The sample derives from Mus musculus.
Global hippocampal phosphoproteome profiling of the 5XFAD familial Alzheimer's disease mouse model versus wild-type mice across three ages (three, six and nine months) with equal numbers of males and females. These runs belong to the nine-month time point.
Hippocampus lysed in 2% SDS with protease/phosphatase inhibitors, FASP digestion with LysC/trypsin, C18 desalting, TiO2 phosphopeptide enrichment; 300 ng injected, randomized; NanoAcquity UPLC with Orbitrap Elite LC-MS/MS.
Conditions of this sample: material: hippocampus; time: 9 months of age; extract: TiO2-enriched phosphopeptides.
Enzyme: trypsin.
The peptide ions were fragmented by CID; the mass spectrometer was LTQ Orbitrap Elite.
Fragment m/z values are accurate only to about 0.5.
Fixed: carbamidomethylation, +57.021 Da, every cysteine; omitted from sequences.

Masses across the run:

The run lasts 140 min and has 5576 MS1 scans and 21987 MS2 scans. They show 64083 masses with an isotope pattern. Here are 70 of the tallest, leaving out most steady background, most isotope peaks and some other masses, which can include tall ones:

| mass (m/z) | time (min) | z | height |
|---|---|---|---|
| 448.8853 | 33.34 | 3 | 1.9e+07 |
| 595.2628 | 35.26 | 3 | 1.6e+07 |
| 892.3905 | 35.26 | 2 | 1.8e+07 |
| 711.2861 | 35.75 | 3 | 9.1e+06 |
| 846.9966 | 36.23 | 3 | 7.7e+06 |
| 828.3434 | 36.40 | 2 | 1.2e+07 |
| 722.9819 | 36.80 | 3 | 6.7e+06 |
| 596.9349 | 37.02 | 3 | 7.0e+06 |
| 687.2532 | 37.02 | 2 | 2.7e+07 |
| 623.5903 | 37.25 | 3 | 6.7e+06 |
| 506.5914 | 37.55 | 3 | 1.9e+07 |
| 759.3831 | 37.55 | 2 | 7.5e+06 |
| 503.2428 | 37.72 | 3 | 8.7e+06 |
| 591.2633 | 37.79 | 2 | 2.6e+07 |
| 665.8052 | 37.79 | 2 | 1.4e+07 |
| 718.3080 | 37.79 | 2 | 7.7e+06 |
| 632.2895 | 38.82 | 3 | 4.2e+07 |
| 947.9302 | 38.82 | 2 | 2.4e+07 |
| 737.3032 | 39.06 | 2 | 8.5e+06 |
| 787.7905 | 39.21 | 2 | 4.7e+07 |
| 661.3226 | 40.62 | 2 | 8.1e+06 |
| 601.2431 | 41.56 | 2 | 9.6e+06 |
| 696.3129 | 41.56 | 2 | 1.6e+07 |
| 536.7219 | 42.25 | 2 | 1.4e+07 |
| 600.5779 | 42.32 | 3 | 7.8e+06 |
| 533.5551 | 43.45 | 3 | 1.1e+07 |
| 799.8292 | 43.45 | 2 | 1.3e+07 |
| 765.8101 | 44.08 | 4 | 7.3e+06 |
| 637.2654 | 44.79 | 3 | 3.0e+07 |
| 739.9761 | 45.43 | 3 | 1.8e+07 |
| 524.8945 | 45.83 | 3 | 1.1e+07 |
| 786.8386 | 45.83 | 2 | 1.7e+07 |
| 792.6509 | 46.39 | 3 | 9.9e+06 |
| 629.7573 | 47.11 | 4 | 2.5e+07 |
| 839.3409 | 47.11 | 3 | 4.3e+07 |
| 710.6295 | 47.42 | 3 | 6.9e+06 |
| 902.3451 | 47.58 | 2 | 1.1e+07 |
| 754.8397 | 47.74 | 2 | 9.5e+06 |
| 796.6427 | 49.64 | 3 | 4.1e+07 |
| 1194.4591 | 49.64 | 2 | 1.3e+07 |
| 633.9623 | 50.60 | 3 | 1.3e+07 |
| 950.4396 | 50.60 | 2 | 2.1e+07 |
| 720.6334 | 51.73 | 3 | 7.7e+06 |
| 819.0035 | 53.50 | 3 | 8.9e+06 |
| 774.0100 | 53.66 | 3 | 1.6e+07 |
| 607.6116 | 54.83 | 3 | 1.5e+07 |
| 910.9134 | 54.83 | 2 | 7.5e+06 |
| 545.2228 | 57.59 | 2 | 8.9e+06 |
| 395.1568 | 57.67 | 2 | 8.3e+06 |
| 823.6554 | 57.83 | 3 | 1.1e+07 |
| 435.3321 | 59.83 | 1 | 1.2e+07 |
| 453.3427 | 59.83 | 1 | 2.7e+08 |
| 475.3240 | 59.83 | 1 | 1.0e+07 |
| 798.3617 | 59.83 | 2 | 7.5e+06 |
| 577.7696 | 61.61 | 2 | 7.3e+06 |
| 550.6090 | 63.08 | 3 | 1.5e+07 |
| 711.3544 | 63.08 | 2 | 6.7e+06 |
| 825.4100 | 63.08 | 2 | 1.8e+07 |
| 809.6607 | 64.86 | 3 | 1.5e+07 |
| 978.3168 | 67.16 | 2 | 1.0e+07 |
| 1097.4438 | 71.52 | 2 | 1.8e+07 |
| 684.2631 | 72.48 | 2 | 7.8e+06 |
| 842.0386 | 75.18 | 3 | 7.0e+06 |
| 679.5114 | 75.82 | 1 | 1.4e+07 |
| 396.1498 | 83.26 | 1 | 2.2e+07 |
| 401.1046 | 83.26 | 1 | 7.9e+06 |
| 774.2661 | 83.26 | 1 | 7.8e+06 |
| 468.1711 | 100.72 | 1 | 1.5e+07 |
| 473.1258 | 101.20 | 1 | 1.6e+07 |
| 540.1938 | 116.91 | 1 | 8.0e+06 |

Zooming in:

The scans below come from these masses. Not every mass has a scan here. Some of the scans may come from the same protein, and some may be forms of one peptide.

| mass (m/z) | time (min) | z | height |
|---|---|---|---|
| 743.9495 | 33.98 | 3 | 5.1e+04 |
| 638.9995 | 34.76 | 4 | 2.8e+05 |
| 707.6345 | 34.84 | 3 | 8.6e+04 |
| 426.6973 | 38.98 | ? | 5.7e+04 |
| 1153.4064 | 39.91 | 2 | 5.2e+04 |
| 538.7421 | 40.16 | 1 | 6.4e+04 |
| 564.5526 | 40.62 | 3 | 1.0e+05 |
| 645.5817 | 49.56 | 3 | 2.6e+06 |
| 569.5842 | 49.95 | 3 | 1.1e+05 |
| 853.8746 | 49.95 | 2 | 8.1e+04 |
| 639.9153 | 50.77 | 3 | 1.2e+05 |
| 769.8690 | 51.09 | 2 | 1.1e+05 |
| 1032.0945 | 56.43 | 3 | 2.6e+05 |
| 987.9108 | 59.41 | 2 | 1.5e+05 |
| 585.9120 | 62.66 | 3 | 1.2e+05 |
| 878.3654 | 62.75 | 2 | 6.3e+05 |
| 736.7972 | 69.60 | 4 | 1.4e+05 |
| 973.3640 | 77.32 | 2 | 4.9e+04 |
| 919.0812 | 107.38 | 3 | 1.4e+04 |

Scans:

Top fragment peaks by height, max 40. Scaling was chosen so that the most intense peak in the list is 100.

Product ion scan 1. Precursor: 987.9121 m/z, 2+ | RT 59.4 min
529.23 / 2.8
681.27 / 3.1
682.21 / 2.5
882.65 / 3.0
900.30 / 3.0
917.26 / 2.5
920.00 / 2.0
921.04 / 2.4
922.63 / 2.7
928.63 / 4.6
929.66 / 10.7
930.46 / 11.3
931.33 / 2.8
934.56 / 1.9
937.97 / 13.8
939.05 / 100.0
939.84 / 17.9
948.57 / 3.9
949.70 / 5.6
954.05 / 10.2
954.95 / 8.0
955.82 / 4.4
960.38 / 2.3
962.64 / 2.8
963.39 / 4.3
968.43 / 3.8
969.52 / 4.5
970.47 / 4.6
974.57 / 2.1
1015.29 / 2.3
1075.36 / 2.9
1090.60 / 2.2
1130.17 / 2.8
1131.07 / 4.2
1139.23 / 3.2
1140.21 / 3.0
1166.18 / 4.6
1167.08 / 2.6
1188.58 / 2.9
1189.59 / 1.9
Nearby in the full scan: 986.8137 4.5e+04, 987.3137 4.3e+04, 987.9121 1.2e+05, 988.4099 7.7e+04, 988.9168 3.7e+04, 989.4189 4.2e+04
Possible peptides:
1) LPMGSQCSVDLES(ph)ASGEK: 50%
2) LPMGSQCSVDLESAS(ph)GEK: 40%
These differ only in where the modification sits.
Protein: Tenascin (Tnc, Q80YX1)
Assignments for the first candidate:
m/z 900.30: y8
m/z 1015.29: y9 +D
m/z 681.27: y12++ +CSV
m/z 960.38: b9
m/z 1075.36: b10 +D
m/z 1188.58: b11 +L
m/z 917.26: y9-H3PO4
m/z 939.05: precursor-H3PO4++
m/z 1189.59: b11 M+1

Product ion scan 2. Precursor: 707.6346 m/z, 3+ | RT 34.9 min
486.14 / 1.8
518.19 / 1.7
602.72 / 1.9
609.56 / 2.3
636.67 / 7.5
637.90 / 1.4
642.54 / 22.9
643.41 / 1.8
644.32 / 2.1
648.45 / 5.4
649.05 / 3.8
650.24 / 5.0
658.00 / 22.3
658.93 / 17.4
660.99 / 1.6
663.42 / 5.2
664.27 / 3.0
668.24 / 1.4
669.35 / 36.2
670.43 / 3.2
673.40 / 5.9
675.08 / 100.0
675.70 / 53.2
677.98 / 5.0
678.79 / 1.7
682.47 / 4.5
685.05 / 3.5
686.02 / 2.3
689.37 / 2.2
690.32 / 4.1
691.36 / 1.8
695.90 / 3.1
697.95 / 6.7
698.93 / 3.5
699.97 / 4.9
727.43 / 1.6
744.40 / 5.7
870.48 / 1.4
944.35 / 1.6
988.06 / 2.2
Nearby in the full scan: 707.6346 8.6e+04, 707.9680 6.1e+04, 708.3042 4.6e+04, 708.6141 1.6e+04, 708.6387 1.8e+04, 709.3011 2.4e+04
Possible peptides:
1) VRPNSDLS(ph)NSTGQS(ph)PHHK: 40%
2) VRPNSDLSNS(ph)TGQS(ph)PHHK: 20%
3) VRPNS(ph)DLSNSTGQS(ph)PHHK: 15%
4) another sequence or form: 25%
These differ only in where the modification sits.
Protein: MAP/microtubule affinity-regulating kinase 3 (Mark3, Q03141), if the peptide is right
Assignments for the first candidate:
m/z 669.35: b6
m/z 988.06: b17++
m/z 677.98: y12-H3PO4++
m/z 675.08: precursor-H3PO4+++

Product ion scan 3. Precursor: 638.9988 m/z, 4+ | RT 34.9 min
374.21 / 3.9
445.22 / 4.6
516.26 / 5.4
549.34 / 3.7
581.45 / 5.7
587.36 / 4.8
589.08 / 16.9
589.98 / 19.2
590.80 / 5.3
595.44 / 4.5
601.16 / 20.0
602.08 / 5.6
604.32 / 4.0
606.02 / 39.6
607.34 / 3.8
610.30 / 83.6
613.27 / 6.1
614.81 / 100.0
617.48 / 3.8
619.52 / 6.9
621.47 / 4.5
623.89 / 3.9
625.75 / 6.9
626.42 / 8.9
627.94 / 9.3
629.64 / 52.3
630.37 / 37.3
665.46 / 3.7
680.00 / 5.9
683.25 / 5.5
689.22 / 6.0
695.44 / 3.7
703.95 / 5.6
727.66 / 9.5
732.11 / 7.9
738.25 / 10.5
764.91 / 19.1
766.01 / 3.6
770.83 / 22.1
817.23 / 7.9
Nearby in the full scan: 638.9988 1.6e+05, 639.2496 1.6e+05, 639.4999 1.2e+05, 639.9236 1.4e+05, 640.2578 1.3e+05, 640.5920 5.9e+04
Possible peptides:
1) NEEDEGHS(ph)NSS(ph)PRHTEAAAAQR: 45%
2) NEEDEGHSNS(ph)S(ph)PRHTEAAAAQR: 35%
3) NEEDEGHSNSS(ph)PRHT(ph)EAAAAQR: 10%
4) NEEDEGHS(ph)NS(ph)SPRHTEAAAAQR: 10%
These differ only in where the modification sits.
Protein: Heterogeneous nuclear ribonucleoprotein D0 (Hnrnpd, Q60668)
Assignments for the first candidate:
m/z 374.21: y3 +AQR
m/z 445.22: y4 +A
m/z 516.26: y5 +A
m/z 587.36: y6 +A
m/z 604.32: y11++
m/z 770.83: y20+++
m/z 738.25: y20-H3PO4+++
m/z 727.66: b19+++ or y19+++
m/z 614.81: precursor-H3PO4++++

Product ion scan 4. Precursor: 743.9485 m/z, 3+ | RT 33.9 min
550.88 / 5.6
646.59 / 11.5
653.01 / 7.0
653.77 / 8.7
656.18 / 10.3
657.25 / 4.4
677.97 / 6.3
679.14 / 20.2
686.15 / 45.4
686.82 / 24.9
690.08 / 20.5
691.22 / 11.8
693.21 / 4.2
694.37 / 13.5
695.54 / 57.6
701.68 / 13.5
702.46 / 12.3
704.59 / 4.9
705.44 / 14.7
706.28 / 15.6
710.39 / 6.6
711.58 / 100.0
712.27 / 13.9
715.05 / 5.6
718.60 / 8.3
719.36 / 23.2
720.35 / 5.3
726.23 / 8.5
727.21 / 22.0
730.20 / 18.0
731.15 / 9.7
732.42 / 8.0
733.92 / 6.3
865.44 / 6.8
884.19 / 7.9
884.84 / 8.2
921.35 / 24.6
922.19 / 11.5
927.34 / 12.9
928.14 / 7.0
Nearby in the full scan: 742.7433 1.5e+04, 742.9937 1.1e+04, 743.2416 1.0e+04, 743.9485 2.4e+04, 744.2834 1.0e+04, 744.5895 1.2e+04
Possible peptides:
1) S(ph)SHCDSPPRSQT(ph)PQDTNR: 15%
2) SS(ph)HCDSPPRSQT(ph)PQDTNR: 10%
3) SSHCDS(ph)PPRSQT(ph)PQDTNR: 10%
4) another sequence or form: 65%
These differ only in where the modification sits.
Protein: BCL2/adenovirus E1B 19 kDa protein-interacting protein 3 (Bnip3, O55003), if the peptide is right
Assignments for the first candidate:
m/z 730.20: y6
m/z 686.15: b17+++
m/z 656.18: b6-H3PO4
m/z 701.68: b12-H3PO4++
m/z 690.08: y12-H3PO4++ or y11++
m/z 711.58: precursor-H3PO4+++
m/z 657.25: b6-H3PO4 M+1
m/z 731.15: y6 M+1

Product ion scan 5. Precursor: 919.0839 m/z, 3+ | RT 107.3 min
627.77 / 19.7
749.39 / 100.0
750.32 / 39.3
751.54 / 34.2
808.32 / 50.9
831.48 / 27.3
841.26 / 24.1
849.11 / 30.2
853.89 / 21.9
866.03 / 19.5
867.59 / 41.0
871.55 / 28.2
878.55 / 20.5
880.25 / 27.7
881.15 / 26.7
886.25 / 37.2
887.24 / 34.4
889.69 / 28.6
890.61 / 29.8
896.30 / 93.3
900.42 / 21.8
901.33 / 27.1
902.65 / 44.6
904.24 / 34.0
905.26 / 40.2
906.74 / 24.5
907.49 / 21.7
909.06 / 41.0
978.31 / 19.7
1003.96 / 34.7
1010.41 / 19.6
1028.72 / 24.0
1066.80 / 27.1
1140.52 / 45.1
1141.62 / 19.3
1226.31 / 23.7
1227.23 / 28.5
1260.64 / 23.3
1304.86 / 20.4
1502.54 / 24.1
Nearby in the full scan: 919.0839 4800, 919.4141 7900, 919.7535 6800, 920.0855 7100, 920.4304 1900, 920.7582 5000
Possible peptides:
1) ESETFSDSS(ph)PIEIIDEFPTFVSAK: 40%
2) ESETFS(ph)DSSPIEIIDEFPTFVSAK: 15%
3) ES(ph)ETFSDSSPIEIIDEFPTFVSAK: 15%
4) ESETFSDS(ph)SPIEIIDEFPTFVSAK: 10%
5) another sequence or form: 20%
These differ only in where the modification sits.
Protein: Reticulon-4 (Rtn4, Q99P72), if the peptide is right
Assignments for the first candidate:
m/z 749.39: y7
m/z 896.30: y8 +F
m/z 1140.52: y10 +DE
m/z 853.89: y15++
m/z 1502.54: b13
m/z 808.32: b14++ +I
m/z 866.03: b15++ +D
m/z 1003.96: b17++ +EF
m/z 1226.31: b21++
m/z 878.55: y8-H2O
m/z 1260.64: b11 or b22-H2O++
m/z 1304.86: y23-H2O++ or b23++
m/z 886.25: precursor-H3PO4+++
m/z 750.32: y7 M+1
m/z 1141.62: y10 M+1

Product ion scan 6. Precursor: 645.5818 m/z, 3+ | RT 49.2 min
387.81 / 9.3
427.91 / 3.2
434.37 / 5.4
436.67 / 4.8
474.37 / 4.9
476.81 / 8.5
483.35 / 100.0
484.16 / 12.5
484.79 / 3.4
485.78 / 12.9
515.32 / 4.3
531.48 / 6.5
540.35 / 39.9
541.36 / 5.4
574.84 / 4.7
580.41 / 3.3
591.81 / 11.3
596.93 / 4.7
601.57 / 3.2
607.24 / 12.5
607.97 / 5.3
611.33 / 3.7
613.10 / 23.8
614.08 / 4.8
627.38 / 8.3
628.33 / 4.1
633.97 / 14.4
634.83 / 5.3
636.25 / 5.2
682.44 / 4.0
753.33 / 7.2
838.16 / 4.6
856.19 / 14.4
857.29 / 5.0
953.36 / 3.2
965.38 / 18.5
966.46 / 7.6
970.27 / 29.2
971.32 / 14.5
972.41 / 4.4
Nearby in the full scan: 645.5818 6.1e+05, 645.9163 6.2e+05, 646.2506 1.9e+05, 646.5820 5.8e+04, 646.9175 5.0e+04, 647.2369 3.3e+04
Possible peptides:
1) S(ph)HSS(ph)PSLNPDAS(ph)PVTAK: 40%
2) SHS(ph)S(ph)PSLNPDAS(ph)PVTAK: 25%
3) S(ph)HS(ph)SPSLNPDAS(ph)PVTAK: 10%
4) SHSS(ph)PS(ph)LNPDAS(ph)PVTAK: 5%
5) another sequence or form: 20%
These differ only in where the modification sits.
Protein: PH and SEC7 domain-containing protein 3 (Psd3, Q2PFD7)
Assignments for the first candidate:
m/z 515.32: y5
m/z 682.44: y6 +S(ph)
m/z 753.33: y7 +A
m/z 965.38: y9 +PD
m/z 483.35: y9++
m/z 540.35: y10++ +N
m/z 596.93: y11++ +L
m/z 856.19: b7
m/z 970.27: b8 +N
m/z 485.78: b8++
m/z 591.81: b10++ +PD
m/z 627.38: b11++ +A
m/z 434.37: y9-H3PO4++
m/z 838.16: b7-H2O
m/z 436.67: b8-H3PO4++
m/z 476.81: b8-H2O++
m/z 613.10: precursor-H3PO4+++
m/z 857.29: b7 M+1
m/z 966.46: y9 M+1
m/z 971.32: b8 M+1

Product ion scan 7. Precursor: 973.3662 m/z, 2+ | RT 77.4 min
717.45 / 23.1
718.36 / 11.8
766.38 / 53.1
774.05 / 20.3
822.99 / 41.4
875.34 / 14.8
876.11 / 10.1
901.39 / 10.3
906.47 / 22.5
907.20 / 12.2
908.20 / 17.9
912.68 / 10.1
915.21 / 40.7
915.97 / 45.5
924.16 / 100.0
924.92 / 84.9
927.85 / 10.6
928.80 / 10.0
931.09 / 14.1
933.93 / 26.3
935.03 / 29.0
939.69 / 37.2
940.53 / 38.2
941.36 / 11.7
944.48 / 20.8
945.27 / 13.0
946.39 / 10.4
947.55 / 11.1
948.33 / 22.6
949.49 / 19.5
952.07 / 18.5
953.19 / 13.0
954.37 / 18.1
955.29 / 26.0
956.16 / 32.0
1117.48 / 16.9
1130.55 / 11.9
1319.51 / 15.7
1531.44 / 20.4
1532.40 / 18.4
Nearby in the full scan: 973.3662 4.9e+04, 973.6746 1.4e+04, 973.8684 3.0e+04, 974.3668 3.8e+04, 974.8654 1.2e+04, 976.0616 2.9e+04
Possible peptides:
1) WDLPDSDWDNDS(ph)SSAR: 35%
2) WDLPDSDWDNDSS(ph)SAR: 30%
3) WDLPDSDWDNDSSS(ph)AR: 25%
These differ only in where the modification sits.
Protein: Spectrin beta chain (Sptbn2, Q68FG2)
Assignments for the first candidate:
m/z 1117.48: y9
m/z 1319.51: y11 +SD
m/z 1531.44: y13 +PD
m/z 766.38: y13++
m/z 822.99: y14++ +L
m/z 1130.55: b9
m/z 774.05: y14-H3PO4++
m/z 924.16: precursor-H3PO4++
m/z 1532.40: y13 M+1

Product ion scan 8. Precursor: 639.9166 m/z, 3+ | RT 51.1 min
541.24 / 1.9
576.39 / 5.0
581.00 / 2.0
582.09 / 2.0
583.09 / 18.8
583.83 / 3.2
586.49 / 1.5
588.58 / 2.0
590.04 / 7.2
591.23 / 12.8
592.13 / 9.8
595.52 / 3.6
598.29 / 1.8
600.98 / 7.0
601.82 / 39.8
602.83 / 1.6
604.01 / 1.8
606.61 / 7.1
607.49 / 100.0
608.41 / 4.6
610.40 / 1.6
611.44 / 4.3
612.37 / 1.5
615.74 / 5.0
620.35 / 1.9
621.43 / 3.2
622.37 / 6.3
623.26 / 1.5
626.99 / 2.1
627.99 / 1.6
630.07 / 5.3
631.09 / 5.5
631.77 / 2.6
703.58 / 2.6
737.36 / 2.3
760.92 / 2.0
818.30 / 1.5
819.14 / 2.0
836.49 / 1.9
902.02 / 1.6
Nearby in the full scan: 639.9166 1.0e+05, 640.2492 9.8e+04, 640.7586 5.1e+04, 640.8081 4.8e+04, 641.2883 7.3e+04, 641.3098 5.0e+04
Possible peptides:
1) DS(ph)DDDDDVTVTVDRDR: 90%
Protein: Syntaxin-1A (Stx1a, O35526)
Assignments:
m/z 601.82: y15+++
m/z 607.49: precursor-H3PO4+++

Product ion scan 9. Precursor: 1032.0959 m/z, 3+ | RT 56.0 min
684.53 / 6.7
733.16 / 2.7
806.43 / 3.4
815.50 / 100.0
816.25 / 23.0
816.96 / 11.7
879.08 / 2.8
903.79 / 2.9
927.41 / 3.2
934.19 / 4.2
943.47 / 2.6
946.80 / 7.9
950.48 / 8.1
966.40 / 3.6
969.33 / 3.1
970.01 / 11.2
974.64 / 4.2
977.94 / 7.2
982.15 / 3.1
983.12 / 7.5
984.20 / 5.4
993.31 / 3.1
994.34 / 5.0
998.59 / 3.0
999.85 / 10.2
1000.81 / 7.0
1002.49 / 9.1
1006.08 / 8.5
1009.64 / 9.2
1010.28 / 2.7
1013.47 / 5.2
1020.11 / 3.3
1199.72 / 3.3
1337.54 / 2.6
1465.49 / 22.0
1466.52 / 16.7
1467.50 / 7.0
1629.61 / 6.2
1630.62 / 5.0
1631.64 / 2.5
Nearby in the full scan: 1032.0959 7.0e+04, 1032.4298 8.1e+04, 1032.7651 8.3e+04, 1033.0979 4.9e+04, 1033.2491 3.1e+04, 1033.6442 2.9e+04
Possible peptides:
1) TSRGS(ph)EPDDAQLQPPEDDDVNEDTVER: 25%
2) TS(ph)RGSEPDDAQLQPPEDDDVNEDTVER: 25%
3) T(ph)SRGSEPDDAQLQPPEDDDVNEDTVER: 10%
4) another sequence or form: 40%
These differ only in where the modification sits.
Protein: RELT-like protein 2 (Rell2, Q8BRJ3), if the peptide is right
Assignments for the first candidate:
m/z 1629.61: y14
m/z 815.50: y14++
m/z 1337.54: b12
m/z 1465.49: b13 +Q
m/z 1009.64: b18++
m/z 806.43: y14-H2O++
m/z 684.53: b13-H3PO4++
m/z 903.79: b17-H3PO4++
m/z 1466.52: b13 M+1
m/z 1630.62: y14 M+1

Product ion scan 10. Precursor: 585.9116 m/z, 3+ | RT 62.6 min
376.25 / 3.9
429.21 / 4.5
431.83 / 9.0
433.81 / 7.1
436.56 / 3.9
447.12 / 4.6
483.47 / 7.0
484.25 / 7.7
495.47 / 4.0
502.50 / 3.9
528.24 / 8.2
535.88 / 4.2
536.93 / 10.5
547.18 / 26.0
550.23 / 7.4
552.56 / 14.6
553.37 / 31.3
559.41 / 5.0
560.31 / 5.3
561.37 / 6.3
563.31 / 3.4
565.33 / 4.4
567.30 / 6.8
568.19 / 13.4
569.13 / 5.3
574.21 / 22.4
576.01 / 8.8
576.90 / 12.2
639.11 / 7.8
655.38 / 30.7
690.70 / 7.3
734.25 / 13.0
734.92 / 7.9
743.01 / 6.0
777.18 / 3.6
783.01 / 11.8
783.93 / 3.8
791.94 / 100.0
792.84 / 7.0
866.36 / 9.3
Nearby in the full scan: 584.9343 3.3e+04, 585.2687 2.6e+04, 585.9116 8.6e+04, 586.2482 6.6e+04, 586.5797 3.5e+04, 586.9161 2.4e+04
Possible peptides:
1) (ac)-MDSASQDINLNS(ph)PNK: 99%
Protein: Tumor protein D54 (Tpd52l2, Q9CYZ2)
Assignments:
m/z 639.11: y5
m/z 866.36: y7 +NL
m/z 433.81: y7++
m/z 655.38: y11++
m/z 791.94: y14++ +DSA
m/z 376.25: b3 +(ac)-MDS
m/z 447.12: b4 +A
m/z 777.18: b7 +SQD
m/z 559.41: b10++ +INL
m/z 743.01: y14-H3PO4++
m/z 783.01: y14-H2O++
m/z 429.21: b4-H2O
m/z 734.25: y13++ or y6-H2O
m/z 553.37: precursor-H3PO4+++

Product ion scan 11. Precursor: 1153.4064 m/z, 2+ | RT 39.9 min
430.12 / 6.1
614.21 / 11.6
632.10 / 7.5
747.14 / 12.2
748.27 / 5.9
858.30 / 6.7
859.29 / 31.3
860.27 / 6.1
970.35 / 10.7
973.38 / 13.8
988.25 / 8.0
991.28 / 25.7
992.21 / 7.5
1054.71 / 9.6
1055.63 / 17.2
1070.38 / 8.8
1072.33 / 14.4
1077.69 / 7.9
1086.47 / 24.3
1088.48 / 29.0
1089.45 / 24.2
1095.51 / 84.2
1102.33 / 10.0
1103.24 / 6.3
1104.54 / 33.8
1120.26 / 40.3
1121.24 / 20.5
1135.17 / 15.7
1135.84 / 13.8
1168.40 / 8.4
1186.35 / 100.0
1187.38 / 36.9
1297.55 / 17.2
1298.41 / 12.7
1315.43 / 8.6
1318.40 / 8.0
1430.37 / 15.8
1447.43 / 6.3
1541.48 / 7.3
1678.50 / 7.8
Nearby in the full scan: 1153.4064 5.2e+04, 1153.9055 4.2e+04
Possible peptides:
1) EDEEEDEDEPTETETS(ph)GER: 50%
2) EDEEEDEDEPTETET(ph)SGER: 25%
3) EDEEEDEDEPTET(ph)ETSGER: 20%
These differ only in where the modification sits.
Protein: Proline-rich AKT1 substrate 1 (Akt1s1, Q9D1F4)
Assignments for the first candidate:
m/z 859.29: y7
m/z 988.25: y8 +E
m/z 1186.35: y10 +PT
m/z 1315.43: y11 +E
m/z 1430.37: y12 +D
m/z 632.10: b5
m/z 747.14: b6 +D
m/z 1120.26: b9 +EDE
m/z 1318.40: b11 +PT
m/z 1447.43: b12 +E
m/z 430.12: y4-H3PO4
m/z 970.35: y8-H2O
m/z 1072.33: y9-NH3
m/z 1088.48: y10-H3PO4
m/z 1168.40: y10-H2O
m/z 1541.48: y13-H2O
m/z 614.21: b5-H2O
m/z 858.30: b7-H2O
m/z 1102.33: b9-H2O
m/z 991.28: b8 or y9-H3PO4
m/z 1104.54: precursor-H3PO4++
m/z 748.27: b6 M+1
m/z 860.27: y7 M+1
m/z 1121.24: b9 M+1
m/z 1187.38: y10 M+1

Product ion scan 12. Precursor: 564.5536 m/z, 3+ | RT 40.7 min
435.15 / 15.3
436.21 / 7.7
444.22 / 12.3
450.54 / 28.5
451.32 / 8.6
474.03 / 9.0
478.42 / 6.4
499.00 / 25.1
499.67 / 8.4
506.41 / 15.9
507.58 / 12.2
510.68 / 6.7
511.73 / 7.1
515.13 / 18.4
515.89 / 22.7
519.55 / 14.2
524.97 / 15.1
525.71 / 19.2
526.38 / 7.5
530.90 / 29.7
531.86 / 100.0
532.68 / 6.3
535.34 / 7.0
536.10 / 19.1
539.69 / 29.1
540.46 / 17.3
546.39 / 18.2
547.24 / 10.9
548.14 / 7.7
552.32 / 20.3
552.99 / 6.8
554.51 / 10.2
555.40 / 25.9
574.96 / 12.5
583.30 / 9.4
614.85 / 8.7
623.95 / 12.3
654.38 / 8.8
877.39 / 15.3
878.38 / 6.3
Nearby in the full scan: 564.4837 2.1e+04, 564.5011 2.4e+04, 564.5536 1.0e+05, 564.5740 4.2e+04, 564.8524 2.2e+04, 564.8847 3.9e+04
Possible peptides:
1) THSDAS(ph)DDEAFTTSK: 40%
2) THS(ph)DASDDEAFTTSK: 25%
3) T(ph)HSDASDDEAFTTSK: 25%
These differ only in where the modification sits.
Protein: Rho GTPase-activating protein 5 (Arhgap5, P97393)
Assignments for the first candidate:
m/z 583.30: y5
m/z 654.38: y6 +A
m/z 555.40: b10++
m/z 510.68: b9-H2O++
m/z 506.41: b10-H3PO4++
m/z 531.86: precursor-H3PO4+++

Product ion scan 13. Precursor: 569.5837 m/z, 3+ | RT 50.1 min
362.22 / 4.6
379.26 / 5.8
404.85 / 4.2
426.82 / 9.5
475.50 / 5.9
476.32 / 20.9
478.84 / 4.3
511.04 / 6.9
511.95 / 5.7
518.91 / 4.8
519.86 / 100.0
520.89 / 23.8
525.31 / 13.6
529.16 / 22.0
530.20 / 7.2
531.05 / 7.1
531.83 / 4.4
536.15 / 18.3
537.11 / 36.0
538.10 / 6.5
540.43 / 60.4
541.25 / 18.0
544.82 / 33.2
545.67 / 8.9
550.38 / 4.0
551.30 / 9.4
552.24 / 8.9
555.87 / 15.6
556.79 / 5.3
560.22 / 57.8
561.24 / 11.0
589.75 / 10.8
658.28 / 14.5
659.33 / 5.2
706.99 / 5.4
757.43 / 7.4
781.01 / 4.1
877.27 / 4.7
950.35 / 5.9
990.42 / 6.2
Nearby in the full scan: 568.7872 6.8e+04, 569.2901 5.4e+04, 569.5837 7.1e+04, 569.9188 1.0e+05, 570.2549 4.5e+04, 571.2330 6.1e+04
Possible peptides:
1) GS(ph)GHPAYAEVEPVGEK: 85%
2) another sequence or form: 15%
Protein: Plexin domain-containing protein 2 (Plxdc2, Q9DC11)
Assignments:
m/z 529.16: y5
m/z 658.28: y6 +E
m/z 757.43: y7 +V
m/z 379.26: y7++
m/z 950.35: b9
m/z 525.31: b10++ +V
m/z 781.01: b15++
m/z 362.22: b8-H3PO4++
m/z 426.82: b9-H3PO4++
m/z 589.75: b11++ or b12-H3PO4++
m/z 537.11: precursor-H3PO4+++
m/z 530.20: y5 M+1
m/z 659.33: y6 M+1

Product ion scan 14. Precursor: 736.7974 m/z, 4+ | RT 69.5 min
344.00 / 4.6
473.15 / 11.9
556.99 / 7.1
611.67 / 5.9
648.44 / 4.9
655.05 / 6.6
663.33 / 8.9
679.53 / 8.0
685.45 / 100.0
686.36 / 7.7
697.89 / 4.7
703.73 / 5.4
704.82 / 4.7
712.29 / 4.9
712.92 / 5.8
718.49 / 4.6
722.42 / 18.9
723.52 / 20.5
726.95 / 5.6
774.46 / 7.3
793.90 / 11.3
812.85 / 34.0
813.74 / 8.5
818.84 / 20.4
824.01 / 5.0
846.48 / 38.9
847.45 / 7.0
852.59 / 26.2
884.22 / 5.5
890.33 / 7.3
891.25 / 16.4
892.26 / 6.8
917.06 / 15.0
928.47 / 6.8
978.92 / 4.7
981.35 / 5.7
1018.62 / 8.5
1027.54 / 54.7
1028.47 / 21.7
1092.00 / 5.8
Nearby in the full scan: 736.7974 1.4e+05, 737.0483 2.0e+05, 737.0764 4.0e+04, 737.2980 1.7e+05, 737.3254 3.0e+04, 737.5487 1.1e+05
Possible peptides:
1) EFITGDVEPTDAESAWHS(ph)ENEEEDK: 55%
2) EFITGDVEPTDAES(ph)AWHSENEEEDK: 30%
3) EFITGDVEPT(ph)DAESAWHSENEEEDK: 5%
These differ only in where the modification sits.
Protein: Nucleosome assembly protein 1-like 4 (Nap1l4, Q78ZA7)
Assignments for the first candidate:
m/z 928.47: y15++
m/z 1027.54: y17++ +PT
m/z 685.45: y17+++
m/z 818.84: y21+++
m/z 852.59: y22+++ +T
m/z 663.33: b6
m/z 891.25: b8 +VE
m/z 812.85: y21-H2O+++
m/z 846.48: y22-H2O+++
m/z 473.15: b4-H2O
m/z 679.53: y17-H2O+++ or y17-NH3+++
m/z 793.90: y20-H2O+++ or y20-NH3+++

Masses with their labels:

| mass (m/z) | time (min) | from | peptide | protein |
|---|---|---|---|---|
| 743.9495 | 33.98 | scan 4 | S(ph)SHCDSPPRSQT(ph)PQDTNR (only a guess) | Bnip3, if the peptide is right |
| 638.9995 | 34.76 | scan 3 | NEEDEGHS(ph)NSS(ph)PRHTEAAAAQR (site uncertain) | Hnrnpd |
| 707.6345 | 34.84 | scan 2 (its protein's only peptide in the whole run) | VRPNSDLS(ph)NSTGQS(ph)PHHK (only a guess) | Mark3, if the peptide is right (rests on one peptide) |
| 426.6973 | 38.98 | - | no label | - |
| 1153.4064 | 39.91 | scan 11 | EDEEEDEDEPTETETS(ph)GER (site uncertain) | Akt1s1 |
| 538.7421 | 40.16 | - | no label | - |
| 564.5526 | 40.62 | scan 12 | THSDAS(ph)DDEAFTTSK (site uncertain) | Arhgap5 |
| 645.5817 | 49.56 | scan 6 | S(ph)HSS(ph)PSLNPDAS(ph)PVTAK (site uncertain) | Psd3 |
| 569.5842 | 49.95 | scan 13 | GS(ph)GHPAYAEVEPVGEK | Plxdc2 |
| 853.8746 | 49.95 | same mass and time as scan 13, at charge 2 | GS(ph)GHPAYAEVEPVGEK | Plxdc2 |
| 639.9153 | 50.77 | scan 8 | DS(ph)DDDDDVTVTVDRDR | Stx1a |
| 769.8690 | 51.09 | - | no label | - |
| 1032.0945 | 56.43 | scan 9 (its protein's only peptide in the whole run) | TSRGS(ph)EPDDAQLQPPEDDDVNEDTVER (only a guess) | Rell2, if the peptide is right (rests on one peptide) |
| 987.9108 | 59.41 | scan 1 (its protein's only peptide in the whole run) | LPMGSQCSVDLES(ph)ASGEK (site uncertain) | Tnc (rests on one peptide) |
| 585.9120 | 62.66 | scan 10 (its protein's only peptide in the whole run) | (ac)-MDSASQDINLNS(ph)PNK | Tpd52l2 (rests on one peptide) |
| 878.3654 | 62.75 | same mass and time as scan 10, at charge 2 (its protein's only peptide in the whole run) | (ac)-MDSASQDINLNS(ph)PNK | Tpd52l2 (rests on one peptide) |
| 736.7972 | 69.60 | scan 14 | EFITGDVEPTDAESAWHS(ph)ENEEEDK (site uncertain) | Nap1l4 |
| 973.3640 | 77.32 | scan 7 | WDLPDSDWDNDS(ph)SSAR (site uncertain) | Sptbn2 |
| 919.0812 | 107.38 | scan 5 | ESETFSDSS(ph)PIEIIDEFPTFVSAK (only a guess) | Rtn4, if the peptide is right |